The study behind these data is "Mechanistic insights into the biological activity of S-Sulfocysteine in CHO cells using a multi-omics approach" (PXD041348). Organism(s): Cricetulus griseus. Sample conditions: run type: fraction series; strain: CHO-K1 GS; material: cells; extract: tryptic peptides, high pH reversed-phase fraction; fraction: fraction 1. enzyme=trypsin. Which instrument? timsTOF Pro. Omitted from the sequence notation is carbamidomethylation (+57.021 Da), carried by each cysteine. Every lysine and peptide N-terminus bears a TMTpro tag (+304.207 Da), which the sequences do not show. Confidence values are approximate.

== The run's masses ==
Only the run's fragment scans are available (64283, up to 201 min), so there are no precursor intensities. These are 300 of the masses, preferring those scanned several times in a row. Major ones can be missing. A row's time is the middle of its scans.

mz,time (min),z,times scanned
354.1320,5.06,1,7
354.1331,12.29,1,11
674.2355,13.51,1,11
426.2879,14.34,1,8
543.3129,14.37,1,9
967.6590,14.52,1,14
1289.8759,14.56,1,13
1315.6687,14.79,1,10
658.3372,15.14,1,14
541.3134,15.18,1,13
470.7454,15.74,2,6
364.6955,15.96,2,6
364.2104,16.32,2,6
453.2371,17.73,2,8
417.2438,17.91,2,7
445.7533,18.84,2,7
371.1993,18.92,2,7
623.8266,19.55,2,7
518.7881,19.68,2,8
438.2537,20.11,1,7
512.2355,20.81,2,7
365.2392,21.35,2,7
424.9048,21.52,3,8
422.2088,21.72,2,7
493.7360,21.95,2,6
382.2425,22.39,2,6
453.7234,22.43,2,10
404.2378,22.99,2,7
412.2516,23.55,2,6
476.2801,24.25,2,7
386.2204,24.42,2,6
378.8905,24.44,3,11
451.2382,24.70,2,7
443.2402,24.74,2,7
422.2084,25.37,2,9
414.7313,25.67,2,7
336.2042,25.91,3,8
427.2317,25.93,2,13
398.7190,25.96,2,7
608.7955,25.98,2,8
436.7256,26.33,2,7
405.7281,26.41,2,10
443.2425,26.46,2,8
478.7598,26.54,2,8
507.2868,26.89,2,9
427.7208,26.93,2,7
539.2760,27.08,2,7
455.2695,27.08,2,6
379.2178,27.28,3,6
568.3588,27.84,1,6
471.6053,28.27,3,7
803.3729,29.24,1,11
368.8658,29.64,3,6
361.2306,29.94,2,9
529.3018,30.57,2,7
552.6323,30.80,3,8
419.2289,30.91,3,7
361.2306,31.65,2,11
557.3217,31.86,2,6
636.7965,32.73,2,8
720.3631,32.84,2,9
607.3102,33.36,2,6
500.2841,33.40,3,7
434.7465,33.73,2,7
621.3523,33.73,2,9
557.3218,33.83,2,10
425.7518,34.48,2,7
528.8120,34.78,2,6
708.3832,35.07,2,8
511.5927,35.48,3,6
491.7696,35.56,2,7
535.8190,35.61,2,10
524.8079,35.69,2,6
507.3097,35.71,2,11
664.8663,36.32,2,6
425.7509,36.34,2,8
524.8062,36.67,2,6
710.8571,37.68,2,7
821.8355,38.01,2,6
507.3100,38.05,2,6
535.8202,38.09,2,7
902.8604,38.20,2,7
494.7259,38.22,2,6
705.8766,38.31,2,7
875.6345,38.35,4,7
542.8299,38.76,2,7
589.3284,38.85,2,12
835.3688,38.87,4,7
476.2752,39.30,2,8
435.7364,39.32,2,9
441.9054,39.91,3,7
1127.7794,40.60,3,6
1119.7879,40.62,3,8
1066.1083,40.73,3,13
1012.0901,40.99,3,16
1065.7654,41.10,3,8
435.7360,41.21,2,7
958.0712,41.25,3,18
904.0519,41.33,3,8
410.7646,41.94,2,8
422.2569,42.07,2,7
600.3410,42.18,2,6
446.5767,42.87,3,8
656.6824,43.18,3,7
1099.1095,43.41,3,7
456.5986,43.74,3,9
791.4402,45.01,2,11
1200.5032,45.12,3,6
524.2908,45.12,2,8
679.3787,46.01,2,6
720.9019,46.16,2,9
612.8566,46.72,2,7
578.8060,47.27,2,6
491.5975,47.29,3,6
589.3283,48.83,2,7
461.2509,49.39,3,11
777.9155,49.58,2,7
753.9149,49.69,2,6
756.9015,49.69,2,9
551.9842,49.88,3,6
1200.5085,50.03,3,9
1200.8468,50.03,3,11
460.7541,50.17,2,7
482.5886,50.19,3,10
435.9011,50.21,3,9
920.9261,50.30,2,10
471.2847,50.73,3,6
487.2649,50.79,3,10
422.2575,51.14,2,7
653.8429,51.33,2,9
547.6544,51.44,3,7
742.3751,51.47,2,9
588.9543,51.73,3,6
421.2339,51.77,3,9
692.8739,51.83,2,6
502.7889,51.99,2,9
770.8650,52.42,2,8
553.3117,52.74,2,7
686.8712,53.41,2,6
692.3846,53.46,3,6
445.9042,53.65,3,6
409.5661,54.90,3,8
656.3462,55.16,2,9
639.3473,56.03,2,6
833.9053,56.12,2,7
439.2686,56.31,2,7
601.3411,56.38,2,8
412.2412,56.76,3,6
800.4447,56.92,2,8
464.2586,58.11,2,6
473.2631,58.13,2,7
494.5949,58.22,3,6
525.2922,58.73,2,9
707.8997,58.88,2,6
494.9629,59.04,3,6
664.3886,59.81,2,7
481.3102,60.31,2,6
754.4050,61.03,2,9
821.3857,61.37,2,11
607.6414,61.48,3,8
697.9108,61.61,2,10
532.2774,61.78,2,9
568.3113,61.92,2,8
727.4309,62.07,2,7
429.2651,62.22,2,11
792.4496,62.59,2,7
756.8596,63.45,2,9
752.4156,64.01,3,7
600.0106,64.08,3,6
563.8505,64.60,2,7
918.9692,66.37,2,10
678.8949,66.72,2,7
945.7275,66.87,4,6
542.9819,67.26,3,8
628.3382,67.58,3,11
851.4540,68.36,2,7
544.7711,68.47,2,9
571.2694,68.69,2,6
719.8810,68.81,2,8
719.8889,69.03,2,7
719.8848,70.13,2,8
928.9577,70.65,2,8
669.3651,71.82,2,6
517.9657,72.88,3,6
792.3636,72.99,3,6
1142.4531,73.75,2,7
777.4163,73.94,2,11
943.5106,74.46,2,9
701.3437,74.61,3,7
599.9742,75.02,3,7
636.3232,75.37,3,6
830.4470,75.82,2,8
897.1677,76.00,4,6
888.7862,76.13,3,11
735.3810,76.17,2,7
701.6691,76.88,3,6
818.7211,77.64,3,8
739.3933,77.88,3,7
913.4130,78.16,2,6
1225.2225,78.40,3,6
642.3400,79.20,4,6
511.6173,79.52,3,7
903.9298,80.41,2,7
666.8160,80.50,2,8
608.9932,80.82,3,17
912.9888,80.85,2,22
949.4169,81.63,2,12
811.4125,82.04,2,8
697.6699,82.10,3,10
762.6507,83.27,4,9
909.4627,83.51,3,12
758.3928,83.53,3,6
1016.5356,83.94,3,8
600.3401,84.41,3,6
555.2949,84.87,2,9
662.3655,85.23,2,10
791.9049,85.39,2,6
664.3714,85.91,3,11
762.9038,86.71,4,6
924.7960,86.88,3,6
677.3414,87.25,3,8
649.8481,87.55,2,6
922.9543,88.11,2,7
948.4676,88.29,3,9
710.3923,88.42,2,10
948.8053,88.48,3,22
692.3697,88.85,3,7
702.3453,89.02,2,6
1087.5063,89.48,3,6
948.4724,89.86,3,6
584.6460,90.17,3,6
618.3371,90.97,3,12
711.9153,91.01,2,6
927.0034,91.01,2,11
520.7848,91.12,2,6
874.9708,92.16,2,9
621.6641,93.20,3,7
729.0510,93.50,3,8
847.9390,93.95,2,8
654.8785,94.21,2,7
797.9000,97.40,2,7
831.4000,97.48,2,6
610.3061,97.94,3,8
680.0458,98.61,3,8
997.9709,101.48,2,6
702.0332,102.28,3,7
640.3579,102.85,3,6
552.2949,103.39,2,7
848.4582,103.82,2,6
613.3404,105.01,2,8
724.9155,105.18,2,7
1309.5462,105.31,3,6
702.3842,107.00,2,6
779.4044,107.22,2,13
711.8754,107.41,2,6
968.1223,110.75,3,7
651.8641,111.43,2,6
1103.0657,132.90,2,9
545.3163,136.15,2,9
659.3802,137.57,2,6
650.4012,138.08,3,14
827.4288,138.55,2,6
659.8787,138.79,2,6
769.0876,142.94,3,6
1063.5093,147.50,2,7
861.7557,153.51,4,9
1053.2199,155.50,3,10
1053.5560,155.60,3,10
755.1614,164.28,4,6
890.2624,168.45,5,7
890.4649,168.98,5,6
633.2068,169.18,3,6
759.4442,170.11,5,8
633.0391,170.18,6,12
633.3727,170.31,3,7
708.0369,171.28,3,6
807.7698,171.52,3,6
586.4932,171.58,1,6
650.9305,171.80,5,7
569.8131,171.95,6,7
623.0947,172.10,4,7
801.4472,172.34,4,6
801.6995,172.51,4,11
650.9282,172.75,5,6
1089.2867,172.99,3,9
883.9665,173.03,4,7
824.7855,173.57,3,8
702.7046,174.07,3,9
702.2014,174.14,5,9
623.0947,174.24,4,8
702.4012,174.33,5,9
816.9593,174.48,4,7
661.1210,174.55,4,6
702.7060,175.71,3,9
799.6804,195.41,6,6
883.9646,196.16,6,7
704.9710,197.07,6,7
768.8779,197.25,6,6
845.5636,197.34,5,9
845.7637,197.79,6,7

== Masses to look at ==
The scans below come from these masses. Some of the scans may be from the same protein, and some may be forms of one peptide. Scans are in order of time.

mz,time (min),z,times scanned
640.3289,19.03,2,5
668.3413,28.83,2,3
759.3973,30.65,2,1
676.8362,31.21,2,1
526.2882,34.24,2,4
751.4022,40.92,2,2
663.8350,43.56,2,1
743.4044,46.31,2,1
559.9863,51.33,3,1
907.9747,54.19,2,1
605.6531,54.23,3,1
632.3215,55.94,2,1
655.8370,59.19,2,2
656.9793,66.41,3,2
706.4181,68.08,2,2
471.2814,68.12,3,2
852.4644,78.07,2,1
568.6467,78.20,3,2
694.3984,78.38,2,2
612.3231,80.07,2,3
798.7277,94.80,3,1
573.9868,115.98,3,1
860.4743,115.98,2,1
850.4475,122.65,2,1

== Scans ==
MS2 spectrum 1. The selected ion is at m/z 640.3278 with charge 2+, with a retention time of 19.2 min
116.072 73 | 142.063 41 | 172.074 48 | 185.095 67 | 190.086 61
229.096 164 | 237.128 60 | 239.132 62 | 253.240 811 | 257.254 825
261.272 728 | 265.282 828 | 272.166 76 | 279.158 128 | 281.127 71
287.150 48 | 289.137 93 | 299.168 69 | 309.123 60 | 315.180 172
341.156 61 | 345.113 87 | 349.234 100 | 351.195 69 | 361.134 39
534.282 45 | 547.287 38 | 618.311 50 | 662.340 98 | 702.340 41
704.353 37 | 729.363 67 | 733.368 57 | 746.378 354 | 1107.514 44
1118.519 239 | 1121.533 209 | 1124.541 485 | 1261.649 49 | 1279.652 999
Assignments:
547.29 → y5
618.31 → y6
746.38 → y7
534.28 → b3
662.34 → b4
733.37 → b5
729.36 → y7-NH3
1279.65 → precursor
Possible sequences:
1) GGDQATSSPR (strong)
Source protein: Rho GTPase-activating protein 18 (LOC103158731, A0A8C2LG22)

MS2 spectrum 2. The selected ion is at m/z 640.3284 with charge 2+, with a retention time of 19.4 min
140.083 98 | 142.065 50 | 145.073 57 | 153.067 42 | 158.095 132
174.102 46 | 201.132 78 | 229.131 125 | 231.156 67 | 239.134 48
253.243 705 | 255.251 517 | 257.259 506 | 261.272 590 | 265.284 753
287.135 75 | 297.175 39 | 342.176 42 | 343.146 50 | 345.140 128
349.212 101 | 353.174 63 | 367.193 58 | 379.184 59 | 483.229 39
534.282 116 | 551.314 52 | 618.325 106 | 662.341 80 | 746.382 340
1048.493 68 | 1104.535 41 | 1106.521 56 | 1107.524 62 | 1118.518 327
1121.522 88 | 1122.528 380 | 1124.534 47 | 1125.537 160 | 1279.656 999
The same precursor as scan 1 and at about the same time. Recurring here: that scan's b3, b4, y6 and y7.
Assignments:
618.33 → y6
746.38 → y7
534.28 → b3
662.34 → b4
158.10 → y1-NH3
342.18 → y3-NH3
1279.66 → precursor
Possible sequences:
1) GGDQATSSPR (weak)
Source protein: Rho GTPase-activating protein 18 (LOC103158731, A0A8C2LG22), if the peptide is right

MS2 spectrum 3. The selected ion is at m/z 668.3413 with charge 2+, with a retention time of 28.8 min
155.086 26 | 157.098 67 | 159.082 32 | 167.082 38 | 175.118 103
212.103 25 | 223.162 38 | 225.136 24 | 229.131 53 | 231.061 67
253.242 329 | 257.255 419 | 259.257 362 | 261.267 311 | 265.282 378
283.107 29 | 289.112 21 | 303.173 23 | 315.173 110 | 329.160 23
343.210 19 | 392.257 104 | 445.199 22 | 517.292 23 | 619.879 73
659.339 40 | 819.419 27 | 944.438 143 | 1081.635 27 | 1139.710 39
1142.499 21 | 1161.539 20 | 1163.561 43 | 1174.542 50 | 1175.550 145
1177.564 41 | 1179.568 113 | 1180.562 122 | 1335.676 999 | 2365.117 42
Assignments:
175.12 → y1
944.44 → y10
819.42 → b6
229.13 → y2-NH3
315.17 → y3-H2O
659.34 → precursor-H2O(2+)
1335.68 → precursor
Possible sequences:
1) SPGGSESPSAR (strong)
Source protein: Rho GTPase-activating protein 18 (LOC103158731, A0A8C2LG22)

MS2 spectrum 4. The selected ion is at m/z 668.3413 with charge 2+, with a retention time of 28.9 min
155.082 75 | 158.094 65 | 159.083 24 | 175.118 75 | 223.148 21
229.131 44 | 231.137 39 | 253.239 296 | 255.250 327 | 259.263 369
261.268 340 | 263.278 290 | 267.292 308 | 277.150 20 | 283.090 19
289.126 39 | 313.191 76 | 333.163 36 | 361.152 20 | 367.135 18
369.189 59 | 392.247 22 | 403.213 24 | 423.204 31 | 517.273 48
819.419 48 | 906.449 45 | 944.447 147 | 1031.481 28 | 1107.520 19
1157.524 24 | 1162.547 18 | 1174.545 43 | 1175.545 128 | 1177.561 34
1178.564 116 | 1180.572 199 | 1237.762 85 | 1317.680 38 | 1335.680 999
The same precursor as scan 3 and at about the same time. Recurring here: that scan's b6, y1 and y10.
Assignments:
175.12 → y1
517.27 → y5
944.45 → y10
392.25 → b1
819.42 → b6
906.45 → b7
158.09 → y1-NH3
229.13 → y2-NH3
1335.68 → precursor
Possible sequences:
1) SPGGSESPSAR (strong)
Source protein: Rho GTPase-activating protein 18 (LOC103158731, A0A8C2LG22)

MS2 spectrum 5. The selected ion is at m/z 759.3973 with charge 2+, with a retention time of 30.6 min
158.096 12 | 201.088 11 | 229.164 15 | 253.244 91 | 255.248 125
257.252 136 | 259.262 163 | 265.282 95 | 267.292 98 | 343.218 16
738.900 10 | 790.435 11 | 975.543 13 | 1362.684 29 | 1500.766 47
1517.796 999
Assignments:
790.44 → b5
1517.80 → precursor
Possible sequences:
1) SAAQQQGAEAPR (weak)
Source protein: Thymidylate synthase (H671_2g7347, A0A061ICZ5), if the peptide is right

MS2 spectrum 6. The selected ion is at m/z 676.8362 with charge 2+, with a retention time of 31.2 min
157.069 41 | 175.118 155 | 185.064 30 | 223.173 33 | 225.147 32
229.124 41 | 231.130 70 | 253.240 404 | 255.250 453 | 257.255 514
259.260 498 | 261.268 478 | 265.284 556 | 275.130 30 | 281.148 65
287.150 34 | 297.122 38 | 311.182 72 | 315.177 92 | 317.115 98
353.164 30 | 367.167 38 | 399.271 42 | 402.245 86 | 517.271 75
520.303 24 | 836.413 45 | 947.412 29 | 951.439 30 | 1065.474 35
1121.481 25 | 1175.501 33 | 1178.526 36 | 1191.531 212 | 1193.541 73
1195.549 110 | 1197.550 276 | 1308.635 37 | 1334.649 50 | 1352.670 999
Assignments:
175.12 → y1
402.25 → y3
517.27 → y4
947.41 → y8
520.30 → b2
836.41 → b5
951.44 → b6
1065.47 → b7
1352.67 → precursor
Possible sequences:
1) TNSNDDNIR (strong)
Source protein: THO complex 5 (Thoc5, G3HP10)

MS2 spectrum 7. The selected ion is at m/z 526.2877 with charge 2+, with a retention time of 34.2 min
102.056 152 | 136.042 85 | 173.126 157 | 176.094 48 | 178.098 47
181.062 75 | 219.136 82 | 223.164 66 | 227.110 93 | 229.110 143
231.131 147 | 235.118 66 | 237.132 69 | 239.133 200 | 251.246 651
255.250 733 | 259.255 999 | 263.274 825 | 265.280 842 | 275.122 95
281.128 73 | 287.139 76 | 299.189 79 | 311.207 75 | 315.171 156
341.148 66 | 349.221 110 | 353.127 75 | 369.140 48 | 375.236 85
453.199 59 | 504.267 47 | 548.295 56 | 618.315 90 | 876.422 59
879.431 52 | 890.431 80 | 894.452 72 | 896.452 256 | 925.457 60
Assignments:
375.24 → y3
618.32 → y6
548.30 → b3
102.06 → immonium E
Possible sequences:
1) EGGESIR (strong)
Source protein: E3 ubiquitin-protein ligase (Wwp2, G3I017)

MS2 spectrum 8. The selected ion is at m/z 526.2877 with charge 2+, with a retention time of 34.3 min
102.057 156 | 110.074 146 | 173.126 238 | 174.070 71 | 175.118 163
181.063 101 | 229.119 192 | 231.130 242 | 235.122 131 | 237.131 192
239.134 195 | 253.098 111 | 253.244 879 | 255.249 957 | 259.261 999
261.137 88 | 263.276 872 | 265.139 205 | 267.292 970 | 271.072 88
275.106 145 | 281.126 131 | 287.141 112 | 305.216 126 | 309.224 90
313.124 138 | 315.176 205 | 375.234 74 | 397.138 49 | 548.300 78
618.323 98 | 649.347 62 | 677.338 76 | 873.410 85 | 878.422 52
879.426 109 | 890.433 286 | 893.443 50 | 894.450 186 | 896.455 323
The same precursor as scan 7 and at about the same time. Shared peaks include that scan's b3, y3 and y6.
Assignments:
175.12 → y1
375.23 → y3
618.32 → y6
548.30 → b3
677.34 → b4
649.35 → a4
305.22 → tag ion
Possible sequences:
1) EGGESIR (strong)
Source protein: E3 ubiquitin-protein ligase (Wwp2, G3I017)

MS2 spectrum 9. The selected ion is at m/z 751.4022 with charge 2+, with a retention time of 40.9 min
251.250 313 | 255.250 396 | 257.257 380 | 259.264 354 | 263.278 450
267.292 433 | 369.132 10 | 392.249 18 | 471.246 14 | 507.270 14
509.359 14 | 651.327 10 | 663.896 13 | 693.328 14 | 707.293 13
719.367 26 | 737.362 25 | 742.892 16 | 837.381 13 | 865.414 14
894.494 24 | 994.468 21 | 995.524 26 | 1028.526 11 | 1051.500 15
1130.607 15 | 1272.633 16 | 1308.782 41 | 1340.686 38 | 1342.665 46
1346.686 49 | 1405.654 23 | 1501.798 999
Assignments:
894.49 → y5
995.52 → y6
392.25 → b1
507.27 → b2
737.36 → b4
865.41 → b5
994.47 → b6
1051.50 → b7
719.37 → b4-H2O
742.89 → precursor-NH3(2+)
1501.80 → precursor
Possible sequences:
1) SDTEQEGK (strong)
Source protein: THO complex 5 (Thoc5, G3HP10)

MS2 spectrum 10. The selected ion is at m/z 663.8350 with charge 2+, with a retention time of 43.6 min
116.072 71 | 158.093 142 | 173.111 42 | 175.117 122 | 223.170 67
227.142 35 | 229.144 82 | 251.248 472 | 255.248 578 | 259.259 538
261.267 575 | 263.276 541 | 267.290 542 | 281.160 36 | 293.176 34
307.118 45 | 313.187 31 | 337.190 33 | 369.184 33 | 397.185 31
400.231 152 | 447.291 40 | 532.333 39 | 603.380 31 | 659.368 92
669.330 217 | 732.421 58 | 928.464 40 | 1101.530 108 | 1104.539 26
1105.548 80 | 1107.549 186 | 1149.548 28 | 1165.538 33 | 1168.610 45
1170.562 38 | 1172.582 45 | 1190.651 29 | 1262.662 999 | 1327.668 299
Assignments:
175.12 → y1
532.33 → b2
603.38 → b3
732.42 → b4
158.09 → y1-NH3
Possible sequences:
1) NLAESEGM[Oxidation]R (strong)
Source protein: Xaa-Pro aminopeptidase 1 (Xpnpep1, A0A8C2MYB7)

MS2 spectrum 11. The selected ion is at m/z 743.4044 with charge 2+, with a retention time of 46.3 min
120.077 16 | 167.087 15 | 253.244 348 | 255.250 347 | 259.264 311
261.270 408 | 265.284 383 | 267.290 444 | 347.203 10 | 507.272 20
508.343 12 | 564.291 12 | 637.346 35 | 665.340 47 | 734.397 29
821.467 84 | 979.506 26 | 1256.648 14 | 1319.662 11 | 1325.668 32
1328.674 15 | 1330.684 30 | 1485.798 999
Assignments:
508.34 → y2
821.47 → y5
507.27 → b2
564.29 → b3
665.34 → b4
637.35 → a4
734.40 → precursor-H2O(2+)
1485.80 → precursor
Possible sequences:
1) SDGTPSEGK (strong)
Source protein: THO complex 5 (Thoc5, G3HP10)

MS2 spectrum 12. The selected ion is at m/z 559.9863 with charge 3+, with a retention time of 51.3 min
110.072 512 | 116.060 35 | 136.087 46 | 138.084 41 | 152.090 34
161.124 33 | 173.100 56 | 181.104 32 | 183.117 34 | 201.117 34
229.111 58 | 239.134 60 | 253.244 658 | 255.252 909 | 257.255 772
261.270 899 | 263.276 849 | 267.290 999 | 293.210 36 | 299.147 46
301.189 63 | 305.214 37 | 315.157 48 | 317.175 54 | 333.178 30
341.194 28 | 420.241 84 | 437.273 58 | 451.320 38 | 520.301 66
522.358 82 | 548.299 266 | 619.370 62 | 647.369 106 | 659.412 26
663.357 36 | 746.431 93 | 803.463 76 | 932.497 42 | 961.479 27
Assignments:
451.32 → y1
522.36 → y2
659.41 → y3
420.24 → b1
548.30 → b2
647.37 → b3
746.43 → b4
803.46 → b5
932.50 → b6
520.30 → a2
619.37 → a3
110.07 → immonium H
305.21 → tag ion
Possible sequences:
1) DQVVGESHAK (very strong)
Source protein: Rho GTPase-activating protein 18 (LOC103158731, A0A8C2LG22)

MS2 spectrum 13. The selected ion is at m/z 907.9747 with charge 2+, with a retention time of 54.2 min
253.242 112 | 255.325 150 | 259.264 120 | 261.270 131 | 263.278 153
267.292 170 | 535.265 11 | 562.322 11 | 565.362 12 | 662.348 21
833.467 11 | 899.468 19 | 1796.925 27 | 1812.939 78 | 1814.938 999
Assignments:
565.36 → y2
535.27 → b2
833.47 → y5-NH3
899.47 → precursor-NH3(2+)
1814.94 → precursor
Possible sequences:
1) DDQASSGAVDNK (weak)
Source protein: Rho GTPase-activating protein 18 (LOC103158731, A0A8C2LG22), if the peptide is right

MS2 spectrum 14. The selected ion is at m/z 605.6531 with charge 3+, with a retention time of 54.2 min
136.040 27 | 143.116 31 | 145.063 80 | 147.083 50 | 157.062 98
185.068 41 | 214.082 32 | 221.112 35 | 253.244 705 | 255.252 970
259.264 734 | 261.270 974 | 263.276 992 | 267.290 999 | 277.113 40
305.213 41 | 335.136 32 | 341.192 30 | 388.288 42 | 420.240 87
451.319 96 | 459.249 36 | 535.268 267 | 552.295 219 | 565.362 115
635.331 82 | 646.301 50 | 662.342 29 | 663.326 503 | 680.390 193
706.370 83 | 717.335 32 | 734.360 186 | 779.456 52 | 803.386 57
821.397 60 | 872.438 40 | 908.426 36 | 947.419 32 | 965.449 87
Assignments:
451.32 → y1
565.36 → y2
680.39 → y3
779.46 → y4
420.24 → b1
535.27 → b2
663.33 → b3
734.36 → b4
821.40 → b5
908.43 → b6
965.45 → b7
646.30 → b3-NH3
717.34 → b4-NH3
803.39 → b5-H2O
635.33 → a3
706.37 → a4
305.21 → tag ion
Possible sequences:
1) DDQASSGAVDNK (very strong)
Source protein: Rho GTPase-activating protein 18 (LOC103158731, A0A8C2LG22)

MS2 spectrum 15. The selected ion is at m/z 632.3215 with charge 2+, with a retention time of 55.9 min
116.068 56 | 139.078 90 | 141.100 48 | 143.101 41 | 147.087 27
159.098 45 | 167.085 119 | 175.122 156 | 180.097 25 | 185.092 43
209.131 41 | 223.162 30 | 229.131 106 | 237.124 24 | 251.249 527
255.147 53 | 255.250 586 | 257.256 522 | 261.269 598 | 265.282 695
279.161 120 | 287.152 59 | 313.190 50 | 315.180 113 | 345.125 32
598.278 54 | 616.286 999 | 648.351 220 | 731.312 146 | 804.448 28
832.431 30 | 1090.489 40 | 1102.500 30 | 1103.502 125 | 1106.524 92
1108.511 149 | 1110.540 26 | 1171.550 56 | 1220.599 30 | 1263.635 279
Assignments:
616.29 → y5
731.31 → y6
648.35 → b3
832.43 → b5
255.15 → y2-NH3
598.28 → y5-H2O
1263.64 → precursor
345.13 → internal PSC
Possible sequences:
1) LDDPSCPR (very strong)
Source protein: protein-synthesizing GTPase (Eif2s3, G3HQ45)

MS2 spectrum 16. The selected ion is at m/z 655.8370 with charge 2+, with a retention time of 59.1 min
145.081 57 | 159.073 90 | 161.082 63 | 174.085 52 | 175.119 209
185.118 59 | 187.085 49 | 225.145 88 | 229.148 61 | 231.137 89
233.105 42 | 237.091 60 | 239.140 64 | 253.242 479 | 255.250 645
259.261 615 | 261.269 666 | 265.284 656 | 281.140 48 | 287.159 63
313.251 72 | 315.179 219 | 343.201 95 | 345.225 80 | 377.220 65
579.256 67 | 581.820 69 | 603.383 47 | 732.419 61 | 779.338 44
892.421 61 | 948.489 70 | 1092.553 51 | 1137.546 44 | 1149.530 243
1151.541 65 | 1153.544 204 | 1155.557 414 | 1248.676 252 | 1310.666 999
Against scan 10, this peptide measures about 16.00 Da lighter. Recurring here: scan 10's b3, b4 and y1.
Assignments:
175.12 → y1
579.26 → y5
779.34 → y7
892.42 → y8
603.38 → b3
732.42 → b4
948.49 → b6
1310.67 → precursor
Possible sequences:
1) NLAESEGMR (strong)
Source protein: Xaa-Pro aminopeptidase 1 (Xpnpep1, A0A8C2MYB7)

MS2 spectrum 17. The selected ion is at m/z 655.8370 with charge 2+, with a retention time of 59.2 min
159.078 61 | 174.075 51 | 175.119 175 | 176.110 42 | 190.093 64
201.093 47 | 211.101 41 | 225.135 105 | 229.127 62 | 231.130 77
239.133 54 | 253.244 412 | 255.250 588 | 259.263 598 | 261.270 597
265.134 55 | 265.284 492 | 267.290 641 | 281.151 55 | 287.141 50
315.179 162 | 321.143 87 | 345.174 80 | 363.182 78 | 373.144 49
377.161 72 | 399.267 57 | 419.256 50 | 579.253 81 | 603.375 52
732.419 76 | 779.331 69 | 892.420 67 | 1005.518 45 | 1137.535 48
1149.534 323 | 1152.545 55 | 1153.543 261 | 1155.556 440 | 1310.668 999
The same precursor as scan 16 and at about the same time. The peaks in common include scan 16's b3, b4, y1, y5, y7 and y8.
Assignments:
175.12 → y1
363.18 → y3
579.25 → y5
779.33 → y7
892.42 → y8
419.26 → b1
603.38 → b3
732.42 → b4
1005.52 → b7
1310.67 → precursor
Possible sequences:
1) NLAESEGMR (strong)
Source protein: Xaa-Pro aminopeptidase 1 (Xpnpep1, A0A8C2MYB7)

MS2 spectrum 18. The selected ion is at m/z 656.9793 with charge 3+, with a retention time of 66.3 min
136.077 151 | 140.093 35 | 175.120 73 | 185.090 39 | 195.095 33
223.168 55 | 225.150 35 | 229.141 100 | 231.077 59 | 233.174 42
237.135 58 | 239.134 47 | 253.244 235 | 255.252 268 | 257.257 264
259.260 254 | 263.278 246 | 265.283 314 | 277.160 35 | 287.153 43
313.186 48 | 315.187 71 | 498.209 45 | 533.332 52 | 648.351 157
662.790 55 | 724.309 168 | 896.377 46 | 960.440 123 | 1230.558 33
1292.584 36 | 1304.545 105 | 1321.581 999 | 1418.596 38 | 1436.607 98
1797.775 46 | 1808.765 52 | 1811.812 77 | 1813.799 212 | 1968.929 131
Compared with scan 15, this peptide measures about 705.29 Da heavier. Recurring here: that scan's b3. Shifted by that mass: scan 15's y5 to 1321.58 (y10 here), y6 to 1436.61 (y11 here).
Assignments:
175.12 → y1
498.21 → y3
724.31 → y5
1321.58 → y10
1436.61 → y11
533.33 → b2
648.35 → b3
960.44 → y7-NH3
1304.55 → y10-NH3
1418.60 → y11-H2O
1968.93 → precursor
136.08 → immonium Y
Possible sequences:
1) LDDPSCPRPECYR (strong)
Source protein: protein-synthesizing GTPase (Eif2s3, G3HQ45)

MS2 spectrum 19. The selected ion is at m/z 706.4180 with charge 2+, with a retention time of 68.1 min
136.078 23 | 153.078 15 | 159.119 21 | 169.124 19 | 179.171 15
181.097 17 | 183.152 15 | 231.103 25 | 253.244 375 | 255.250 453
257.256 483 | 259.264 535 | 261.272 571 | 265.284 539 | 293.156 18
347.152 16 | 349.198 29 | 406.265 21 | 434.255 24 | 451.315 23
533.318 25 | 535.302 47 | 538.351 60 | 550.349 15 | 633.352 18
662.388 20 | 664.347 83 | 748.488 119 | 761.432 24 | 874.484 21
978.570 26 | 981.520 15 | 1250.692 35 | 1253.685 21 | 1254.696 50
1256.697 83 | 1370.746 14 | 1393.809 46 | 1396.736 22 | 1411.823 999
Assignments:
451.32 → y1
538.35 → y2
748.49 → y4
978.57 → y6
434.26 → b1
535.30 → b2
664.35 → b3
874.48 → b5
406.27 → a1
1411.82 → precursor
Possible sequences:
1) ETEPISK (strong)
Source protein: Xaa-Pro aminopeptidase 1 (Xpnpep1, A0A8C2MYB7)

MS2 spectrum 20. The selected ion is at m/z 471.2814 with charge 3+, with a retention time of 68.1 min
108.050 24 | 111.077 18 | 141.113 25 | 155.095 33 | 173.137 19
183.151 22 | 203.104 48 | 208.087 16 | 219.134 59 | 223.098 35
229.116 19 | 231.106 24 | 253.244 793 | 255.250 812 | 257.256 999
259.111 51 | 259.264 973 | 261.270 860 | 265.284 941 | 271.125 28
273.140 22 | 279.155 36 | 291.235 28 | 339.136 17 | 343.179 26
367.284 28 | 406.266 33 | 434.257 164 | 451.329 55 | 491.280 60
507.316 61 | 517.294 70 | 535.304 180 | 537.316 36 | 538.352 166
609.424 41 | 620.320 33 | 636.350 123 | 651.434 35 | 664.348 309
Same neutral mass as scan 19, in a different charge state and at about the same time. Shared peaks include scan 19's b1, b2, b3 and y2.
Assignments:
538.35 → y2
651.43 → y3
434.26 → b1
535.30 → b2
664.35 → b3
517.29 → b2-H2O
406.27 → a1
636.35 → a3
Possible sequences:
1) ETEPISK (strong)
Source protein: Xaa-Pro aminopeptidase 1 (Xpnpep1, A0A8C2MYB7)

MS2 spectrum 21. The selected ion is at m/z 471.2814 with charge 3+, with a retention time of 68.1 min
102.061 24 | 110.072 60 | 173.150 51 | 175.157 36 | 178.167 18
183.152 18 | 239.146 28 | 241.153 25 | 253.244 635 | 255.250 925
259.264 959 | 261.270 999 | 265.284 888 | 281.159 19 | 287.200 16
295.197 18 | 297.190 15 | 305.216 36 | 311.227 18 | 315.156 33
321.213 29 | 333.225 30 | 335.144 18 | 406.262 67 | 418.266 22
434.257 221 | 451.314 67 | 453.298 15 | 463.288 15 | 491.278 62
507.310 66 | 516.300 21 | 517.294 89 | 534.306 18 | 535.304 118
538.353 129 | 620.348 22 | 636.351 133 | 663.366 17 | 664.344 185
Same precursor as scan 20 and at about the same time. The peaks in common include scan 20's b1, b2, b3 and y2.
Assignments:
451.31 → y1
538.35 → y2
434.26 → b1
535.30 → b2
664.34 → b3
517.29 → b2-H2O
406.26 → a1
507.31 → a2
636.35 → a3
305.22 → tag ion
Possible sequences:
1) ETEPISK (strong)
Source protein: Xaa-Pro aminopeptidase 1 (Xpnpep1, A0A8C2MYB7)

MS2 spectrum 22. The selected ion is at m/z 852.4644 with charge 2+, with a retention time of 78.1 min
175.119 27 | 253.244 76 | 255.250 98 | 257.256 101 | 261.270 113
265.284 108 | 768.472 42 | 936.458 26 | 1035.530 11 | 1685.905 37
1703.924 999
Assignments:
175.12 → y1
768.47 → y7
936.46 → b6
1035.53 → b7
1703.92 → precursor
Possible sequences:
1) TTNEADVPQGVIR (strong)
Source protein: Rho GTPase-activating protein 18 (LOC103158731, A0A8C2LG22)

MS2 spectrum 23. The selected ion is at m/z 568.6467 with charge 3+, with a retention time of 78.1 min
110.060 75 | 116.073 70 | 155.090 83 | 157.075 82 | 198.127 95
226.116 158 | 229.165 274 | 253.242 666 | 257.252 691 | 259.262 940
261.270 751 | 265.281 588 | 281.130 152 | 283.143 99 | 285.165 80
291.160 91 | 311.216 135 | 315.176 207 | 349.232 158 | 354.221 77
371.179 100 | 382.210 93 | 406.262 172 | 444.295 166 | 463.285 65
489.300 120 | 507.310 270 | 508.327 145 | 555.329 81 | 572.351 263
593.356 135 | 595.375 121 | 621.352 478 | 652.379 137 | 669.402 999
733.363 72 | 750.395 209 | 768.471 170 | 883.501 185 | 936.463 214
Assignments:
444.30 → y4
572.35 → y5
669.40 → y6
768.47 → y7
883.50 → y8
406.26 → b1
507.31 → b2
621.35 → b3
750.40 → b4
936.46 → b6
555.33 → y5-NH3
652.38 → y6-NH3
489.30 → b2-H2O
733.36 → b4-NH3
593.36 → a3
382.21 → internal VPQG
Possible sequences:
1) TTNEADVPQGVIR (very strong)
Source protein: Rho GTPase-activating protein 18 (LOC103158731, A0A8C2LG22)

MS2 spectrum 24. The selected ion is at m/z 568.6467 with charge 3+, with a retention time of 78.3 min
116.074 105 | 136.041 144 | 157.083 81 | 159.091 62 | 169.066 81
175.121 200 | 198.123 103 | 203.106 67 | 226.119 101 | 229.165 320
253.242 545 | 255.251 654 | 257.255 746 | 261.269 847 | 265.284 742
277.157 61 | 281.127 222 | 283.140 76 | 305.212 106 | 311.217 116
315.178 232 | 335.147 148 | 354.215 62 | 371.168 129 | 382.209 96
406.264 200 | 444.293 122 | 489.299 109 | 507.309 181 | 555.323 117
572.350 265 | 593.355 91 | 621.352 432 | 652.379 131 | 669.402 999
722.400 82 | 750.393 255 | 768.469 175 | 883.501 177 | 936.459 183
Same precursor as scan 23 and at about the same time. The peaks in common include that scan's b3, b4, b6, y4, y5, y6, y7 and y8.
Assignments:
175.12 → y1
444.29 → y4
572.35 → y5
669.40 → y6
768.47 → y7
883.50 → y8
406.26 → b1
507.31 → b2
621.35 → b3
750.39 → b4
936.46 → b6
555.32 → y5-NH3
652.38 → y6-NH3
489.30 → b2-H2O
593.36 → a3
722.40 → a4
283.14 → internal PQG
382.21 → internal VPQG
305.21 → tag ion
Possible sequences:
1) TTNEADVPQGVIR (very strong)
Source protein: Rho GTPase-activating protein 18 (LOC103158731, A0A8C2LG22)

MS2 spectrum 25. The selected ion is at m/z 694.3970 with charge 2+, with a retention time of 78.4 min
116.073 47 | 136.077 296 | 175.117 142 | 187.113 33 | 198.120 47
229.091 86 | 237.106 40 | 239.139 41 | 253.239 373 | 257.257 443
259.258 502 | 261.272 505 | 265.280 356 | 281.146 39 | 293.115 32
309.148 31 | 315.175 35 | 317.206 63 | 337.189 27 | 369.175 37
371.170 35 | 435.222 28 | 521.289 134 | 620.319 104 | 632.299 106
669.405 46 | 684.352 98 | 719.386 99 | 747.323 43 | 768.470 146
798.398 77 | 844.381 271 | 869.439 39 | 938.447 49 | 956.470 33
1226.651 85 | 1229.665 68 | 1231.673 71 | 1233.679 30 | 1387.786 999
Assignments:
175.12 → y1
669.41 → y6
768.47 → y7
620.32 → b3
719.39 → b4
1387.79 → precursor
Possible sequences:
1) EADVPQGVIR (weak)
Source protein: Rho GTPase-activating protein 18 (LOC103158731, A0A8C2LG22), if the peptide is right

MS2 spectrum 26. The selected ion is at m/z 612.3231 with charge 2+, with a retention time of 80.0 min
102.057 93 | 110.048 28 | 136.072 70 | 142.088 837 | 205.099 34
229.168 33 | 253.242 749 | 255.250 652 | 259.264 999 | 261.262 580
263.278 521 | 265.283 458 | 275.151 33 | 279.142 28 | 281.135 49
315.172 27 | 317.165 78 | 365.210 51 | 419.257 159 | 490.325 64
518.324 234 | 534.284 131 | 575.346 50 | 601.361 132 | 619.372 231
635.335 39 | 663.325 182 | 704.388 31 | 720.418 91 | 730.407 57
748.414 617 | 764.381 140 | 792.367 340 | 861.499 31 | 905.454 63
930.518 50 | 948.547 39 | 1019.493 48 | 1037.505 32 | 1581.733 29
Assignments:
419.26 → b2
518.32 → b3
619.37 → b4
748.41 → b5
861.50 → b6
601.36 → b4-H2O
730.41 → b5-H2O
930.52 → b7-H2O
490.33 → a3
720.42 → a5
Possible sequences:
1) GGVTEISAAD (very strong)
Source protein: Xaa-Pro aminopeptidase 1 (Xpnpep1, A0A8C2MYB7)

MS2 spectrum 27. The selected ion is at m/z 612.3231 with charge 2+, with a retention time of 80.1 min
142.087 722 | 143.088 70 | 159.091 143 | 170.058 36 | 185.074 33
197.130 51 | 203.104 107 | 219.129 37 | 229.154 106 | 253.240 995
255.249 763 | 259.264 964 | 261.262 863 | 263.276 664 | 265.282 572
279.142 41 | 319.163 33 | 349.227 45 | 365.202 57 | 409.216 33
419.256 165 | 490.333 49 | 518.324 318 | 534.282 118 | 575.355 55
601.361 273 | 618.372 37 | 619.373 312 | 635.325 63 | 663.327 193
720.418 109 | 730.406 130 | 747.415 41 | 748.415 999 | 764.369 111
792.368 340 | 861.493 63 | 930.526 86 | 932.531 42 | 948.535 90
Same precursor as scan 26 and at about the same time. The peaks in common include scan 26's b2, b3, b4, b5 and b6.
Assignments:
419.26 → b2
518.32 → b3
619.37 → b4
748.42 → b5
861.49 → b6
948.54 → b7
601.36 → b4-H2O
730.41 → b5-H2O
930.53 → b7-H2O
490.33 → a3
720.42 → a5
Possible sequences:
1) GGVTEISAAD (very strong)
Source protein: Xaa-Pro aminopeptidase 1 (Xpnpep1, A0A8C2MYB7)

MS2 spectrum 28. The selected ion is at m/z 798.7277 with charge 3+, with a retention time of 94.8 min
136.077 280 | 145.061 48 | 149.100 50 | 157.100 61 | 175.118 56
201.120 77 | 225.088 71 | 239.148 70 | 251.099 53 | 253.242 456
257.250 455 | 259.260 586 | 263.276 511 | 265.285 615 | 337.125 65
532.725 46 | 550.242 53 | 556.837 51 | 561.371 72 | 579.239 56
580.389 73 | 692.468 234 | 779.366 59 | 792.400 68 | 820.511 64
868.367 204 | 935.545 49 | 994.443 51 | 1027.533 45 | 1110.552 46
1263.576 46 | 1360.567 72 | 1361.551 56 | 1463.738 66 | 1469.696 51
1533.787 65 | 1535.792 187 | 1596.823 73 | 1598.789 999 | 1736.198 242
Assignments:
692.47 → y3
820.51 → y4
935.55 → y5
868.37 → b5
1360.57 → b10
561.37 → y2-H2O
136.08 → immonium Y
Possible sequences:
1) DMDSDYSGQGVDQLQK (strong)
Source protein: Thymidylate synthase (H671_2g7347, A0A061ICZ5)

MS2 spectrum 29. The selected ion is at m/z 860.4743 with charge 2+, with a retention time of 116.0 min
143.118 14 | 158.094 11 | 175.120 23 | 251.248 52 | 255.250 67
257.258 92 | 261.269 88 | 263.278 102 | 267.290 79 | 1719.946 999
Assignments:
175.12 → y1
158.09 → y1-NH3
1719.95 → precursor
Possible sequences:
1) IEEGGLETEGLLR (weak)
Source protein: Rho GTPase-activating protein 18 (LOC103158731, A0A8C2LG22), if the peptide is right

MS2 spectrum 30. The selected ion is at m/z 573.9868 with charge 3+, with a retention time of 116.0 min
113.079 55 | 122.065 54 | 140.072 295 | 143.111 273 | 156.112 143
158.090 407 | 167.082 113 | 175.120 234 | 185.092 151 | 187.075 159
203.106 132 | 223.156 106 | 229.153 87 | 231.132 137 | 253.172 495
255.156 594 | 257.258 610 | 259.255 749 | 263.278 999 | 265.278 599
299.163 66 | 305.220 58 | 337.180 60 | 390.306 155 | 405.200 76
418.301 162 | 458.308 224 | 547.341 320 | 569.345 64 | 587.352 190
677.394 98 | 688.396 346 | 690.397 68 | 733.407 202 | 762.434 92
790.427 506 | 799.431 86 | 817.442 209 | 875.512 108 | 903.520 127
Assignments:
175.12 → y1
458.31 → y4
587.35 → y5
688.40 → y6
817.44 → y7
418.30 → b1
547.34 → b2
733.41 → b4
790.43 → b5
903.52 → b6
158.09 → y1-NH3
569.35 → y5-H2O
799.43 → y7-H2O
390.31 → a1
762.43 → a5
875.51 → a6
Possible sequences:
1) IEEGGLETEGLLR (very strong)
Source protein: Rho GTPase-activating protein 18 (LOC103158731, A0A8C2LG22)

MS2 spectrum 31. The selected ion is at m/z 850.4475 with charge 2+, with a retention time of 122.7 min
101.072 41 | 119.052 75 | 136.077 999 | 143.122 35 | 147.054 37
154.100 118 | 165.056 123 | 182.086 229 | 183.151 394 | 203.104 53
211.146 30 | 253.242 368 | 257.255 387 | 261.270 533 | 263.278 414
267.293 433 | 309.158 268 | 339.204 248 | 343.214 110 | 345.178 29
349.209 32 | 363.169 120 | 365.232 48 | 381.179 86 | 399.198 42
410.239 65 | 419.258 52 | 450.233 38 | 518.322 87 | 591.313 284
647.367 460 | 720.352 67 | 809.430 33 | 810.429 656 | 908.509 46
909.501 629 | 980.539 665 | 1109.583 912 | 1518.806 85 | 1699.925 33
Assignments:
381.18 → y3
591.31 → y5
720.35 → y6
419.26 → b1
518.32 → b2
647.37 → b3
810.43 → b4
909.50 → b5
980.54 → b6
1109.58 → b7
1518.81 → b11
363.17 → y3-H2O
183.15 → internal PI-CO
211.15 → internal PI
339.20 → internal PIQ
410.24 → internal PIQA
101.07 → immonium Q
136.08 → immonium Y
Possible sequences:
1) NVEYVAEPIQAY (very strong)
Source protein: Xaa-Pro aminopeptidase 1 (Xpnpep1, A0A8C2MYB7)

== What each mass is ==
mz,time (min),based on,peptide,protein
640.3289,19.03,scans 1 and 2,GGDQATSSPR,Rho GTPase-activating protein 18 (A0A8C2LG22)
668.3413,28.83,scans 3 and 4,SPGGSESPSAR,Rho GTPase-activating protein 18 (A0A8C2LG22)
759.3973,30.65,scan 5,SAAQQQGAEAPR (uncertain),"Thymidylate synthase (A0A061ICZ5), if the peptide is right"
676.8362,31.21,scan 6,TNSNDDNIR,Thoc5
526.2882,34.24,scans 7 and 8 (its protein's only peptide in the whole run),EGGESIR,Wwp2 (rests on one peptide)
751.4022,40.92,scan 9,SDTEQEGK,Thoc5
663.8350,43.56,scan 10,NLAESEGM[Oxidation]R,Xpnpep1
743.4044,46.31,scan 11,SDGTPSEGK,Thoc5
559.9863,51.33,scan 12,DQVVGESHAK,Rho GTPase-activating protein 18 (A0A8C2LG22)
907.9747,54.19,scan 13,DDQASSGAVDNK (uncertain),"Rho GTPase-activating protein 18 (A0A8C2LG22), if the peptide is right"
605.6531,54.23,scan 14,DDQASSGAVDNK,Rho GTPase-activating protein 18 (A0A8C2LG22)
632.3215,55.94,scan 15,LDDPSCPR,Eif2s3
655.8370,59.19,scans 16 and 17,NLAESEGMR,Xpnpep1
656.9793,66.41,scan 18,LDDPSCPRPECYR,Eif2s3
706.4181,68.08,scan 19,ETEPISK,Xpnpep1
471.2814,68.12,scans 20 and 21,ETEPISK,Xpnpep1
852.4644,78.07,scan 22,TTNEADVPQGVIR,Rho GTPase-activating protein 18 (A0A8C2LG22)
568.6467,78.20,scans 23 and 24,TTNEADVPQGVIR,Rho GTPase-activating protein 18 (A0A8C2LG22)
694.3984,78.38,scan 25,EADVPQGVIR (only a guess),"Rho GTPase-activating protein 18 (A0A8C2LG22), if the peptide is right"
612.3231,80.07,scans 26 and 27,GGVTEISAAD,Xpnpep1
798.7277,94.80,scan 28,DMDSDYSGQGVDQLQK,Thymidylate synthase (A0A061ICZ5)
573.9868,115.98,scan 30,IEEGGLETEGLLR,Rho GTPase-activating protein 18 (A0A8C2LG22)
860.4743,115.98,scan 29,IEEGGLETEGLLR (uncertain),"Rho GTPase-activating protein 18 (A0A8C2LG22), if the peptide is right"
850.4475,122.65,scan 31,NVEYVAEPIQAY,Xpnpep1

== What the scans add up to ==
- Scans 1, 3, 4, 12, 14, 22, 23, 24 and 30: 6 peptides of Rho GTPase-activating protein 18 (LOC103158731, A0A8C2LG22). These scans cover residues 21-40, 184-194, 204-215, 356-368 and 571-583 of its 666 residues. Scans 2, 13, 25 and 29 may belong here too.
- Scans 6, 9 and 11: 3 peptides of THO complex 5 (Thoc5, G3HP10). These scans cover residues 16-24, 28-35 and 591-599 of its 683 residues.
- Scans 10, 16, 17, 19, 20, 21, 26, 27 and 31: 4 peptides of Xaa-Pro aminopeptidase 1 (Xpnpep1, A0A8C2MYB7). These scans cover residues 67-78, 371-379, 403-412 and 663-669 of its 671 residues.
- Scans 15 and 18: 2 peptides of protein-synthesizing GTPase (Eif2s3, G3HQ45). These scans cover residues 91-103 of its 472 residues.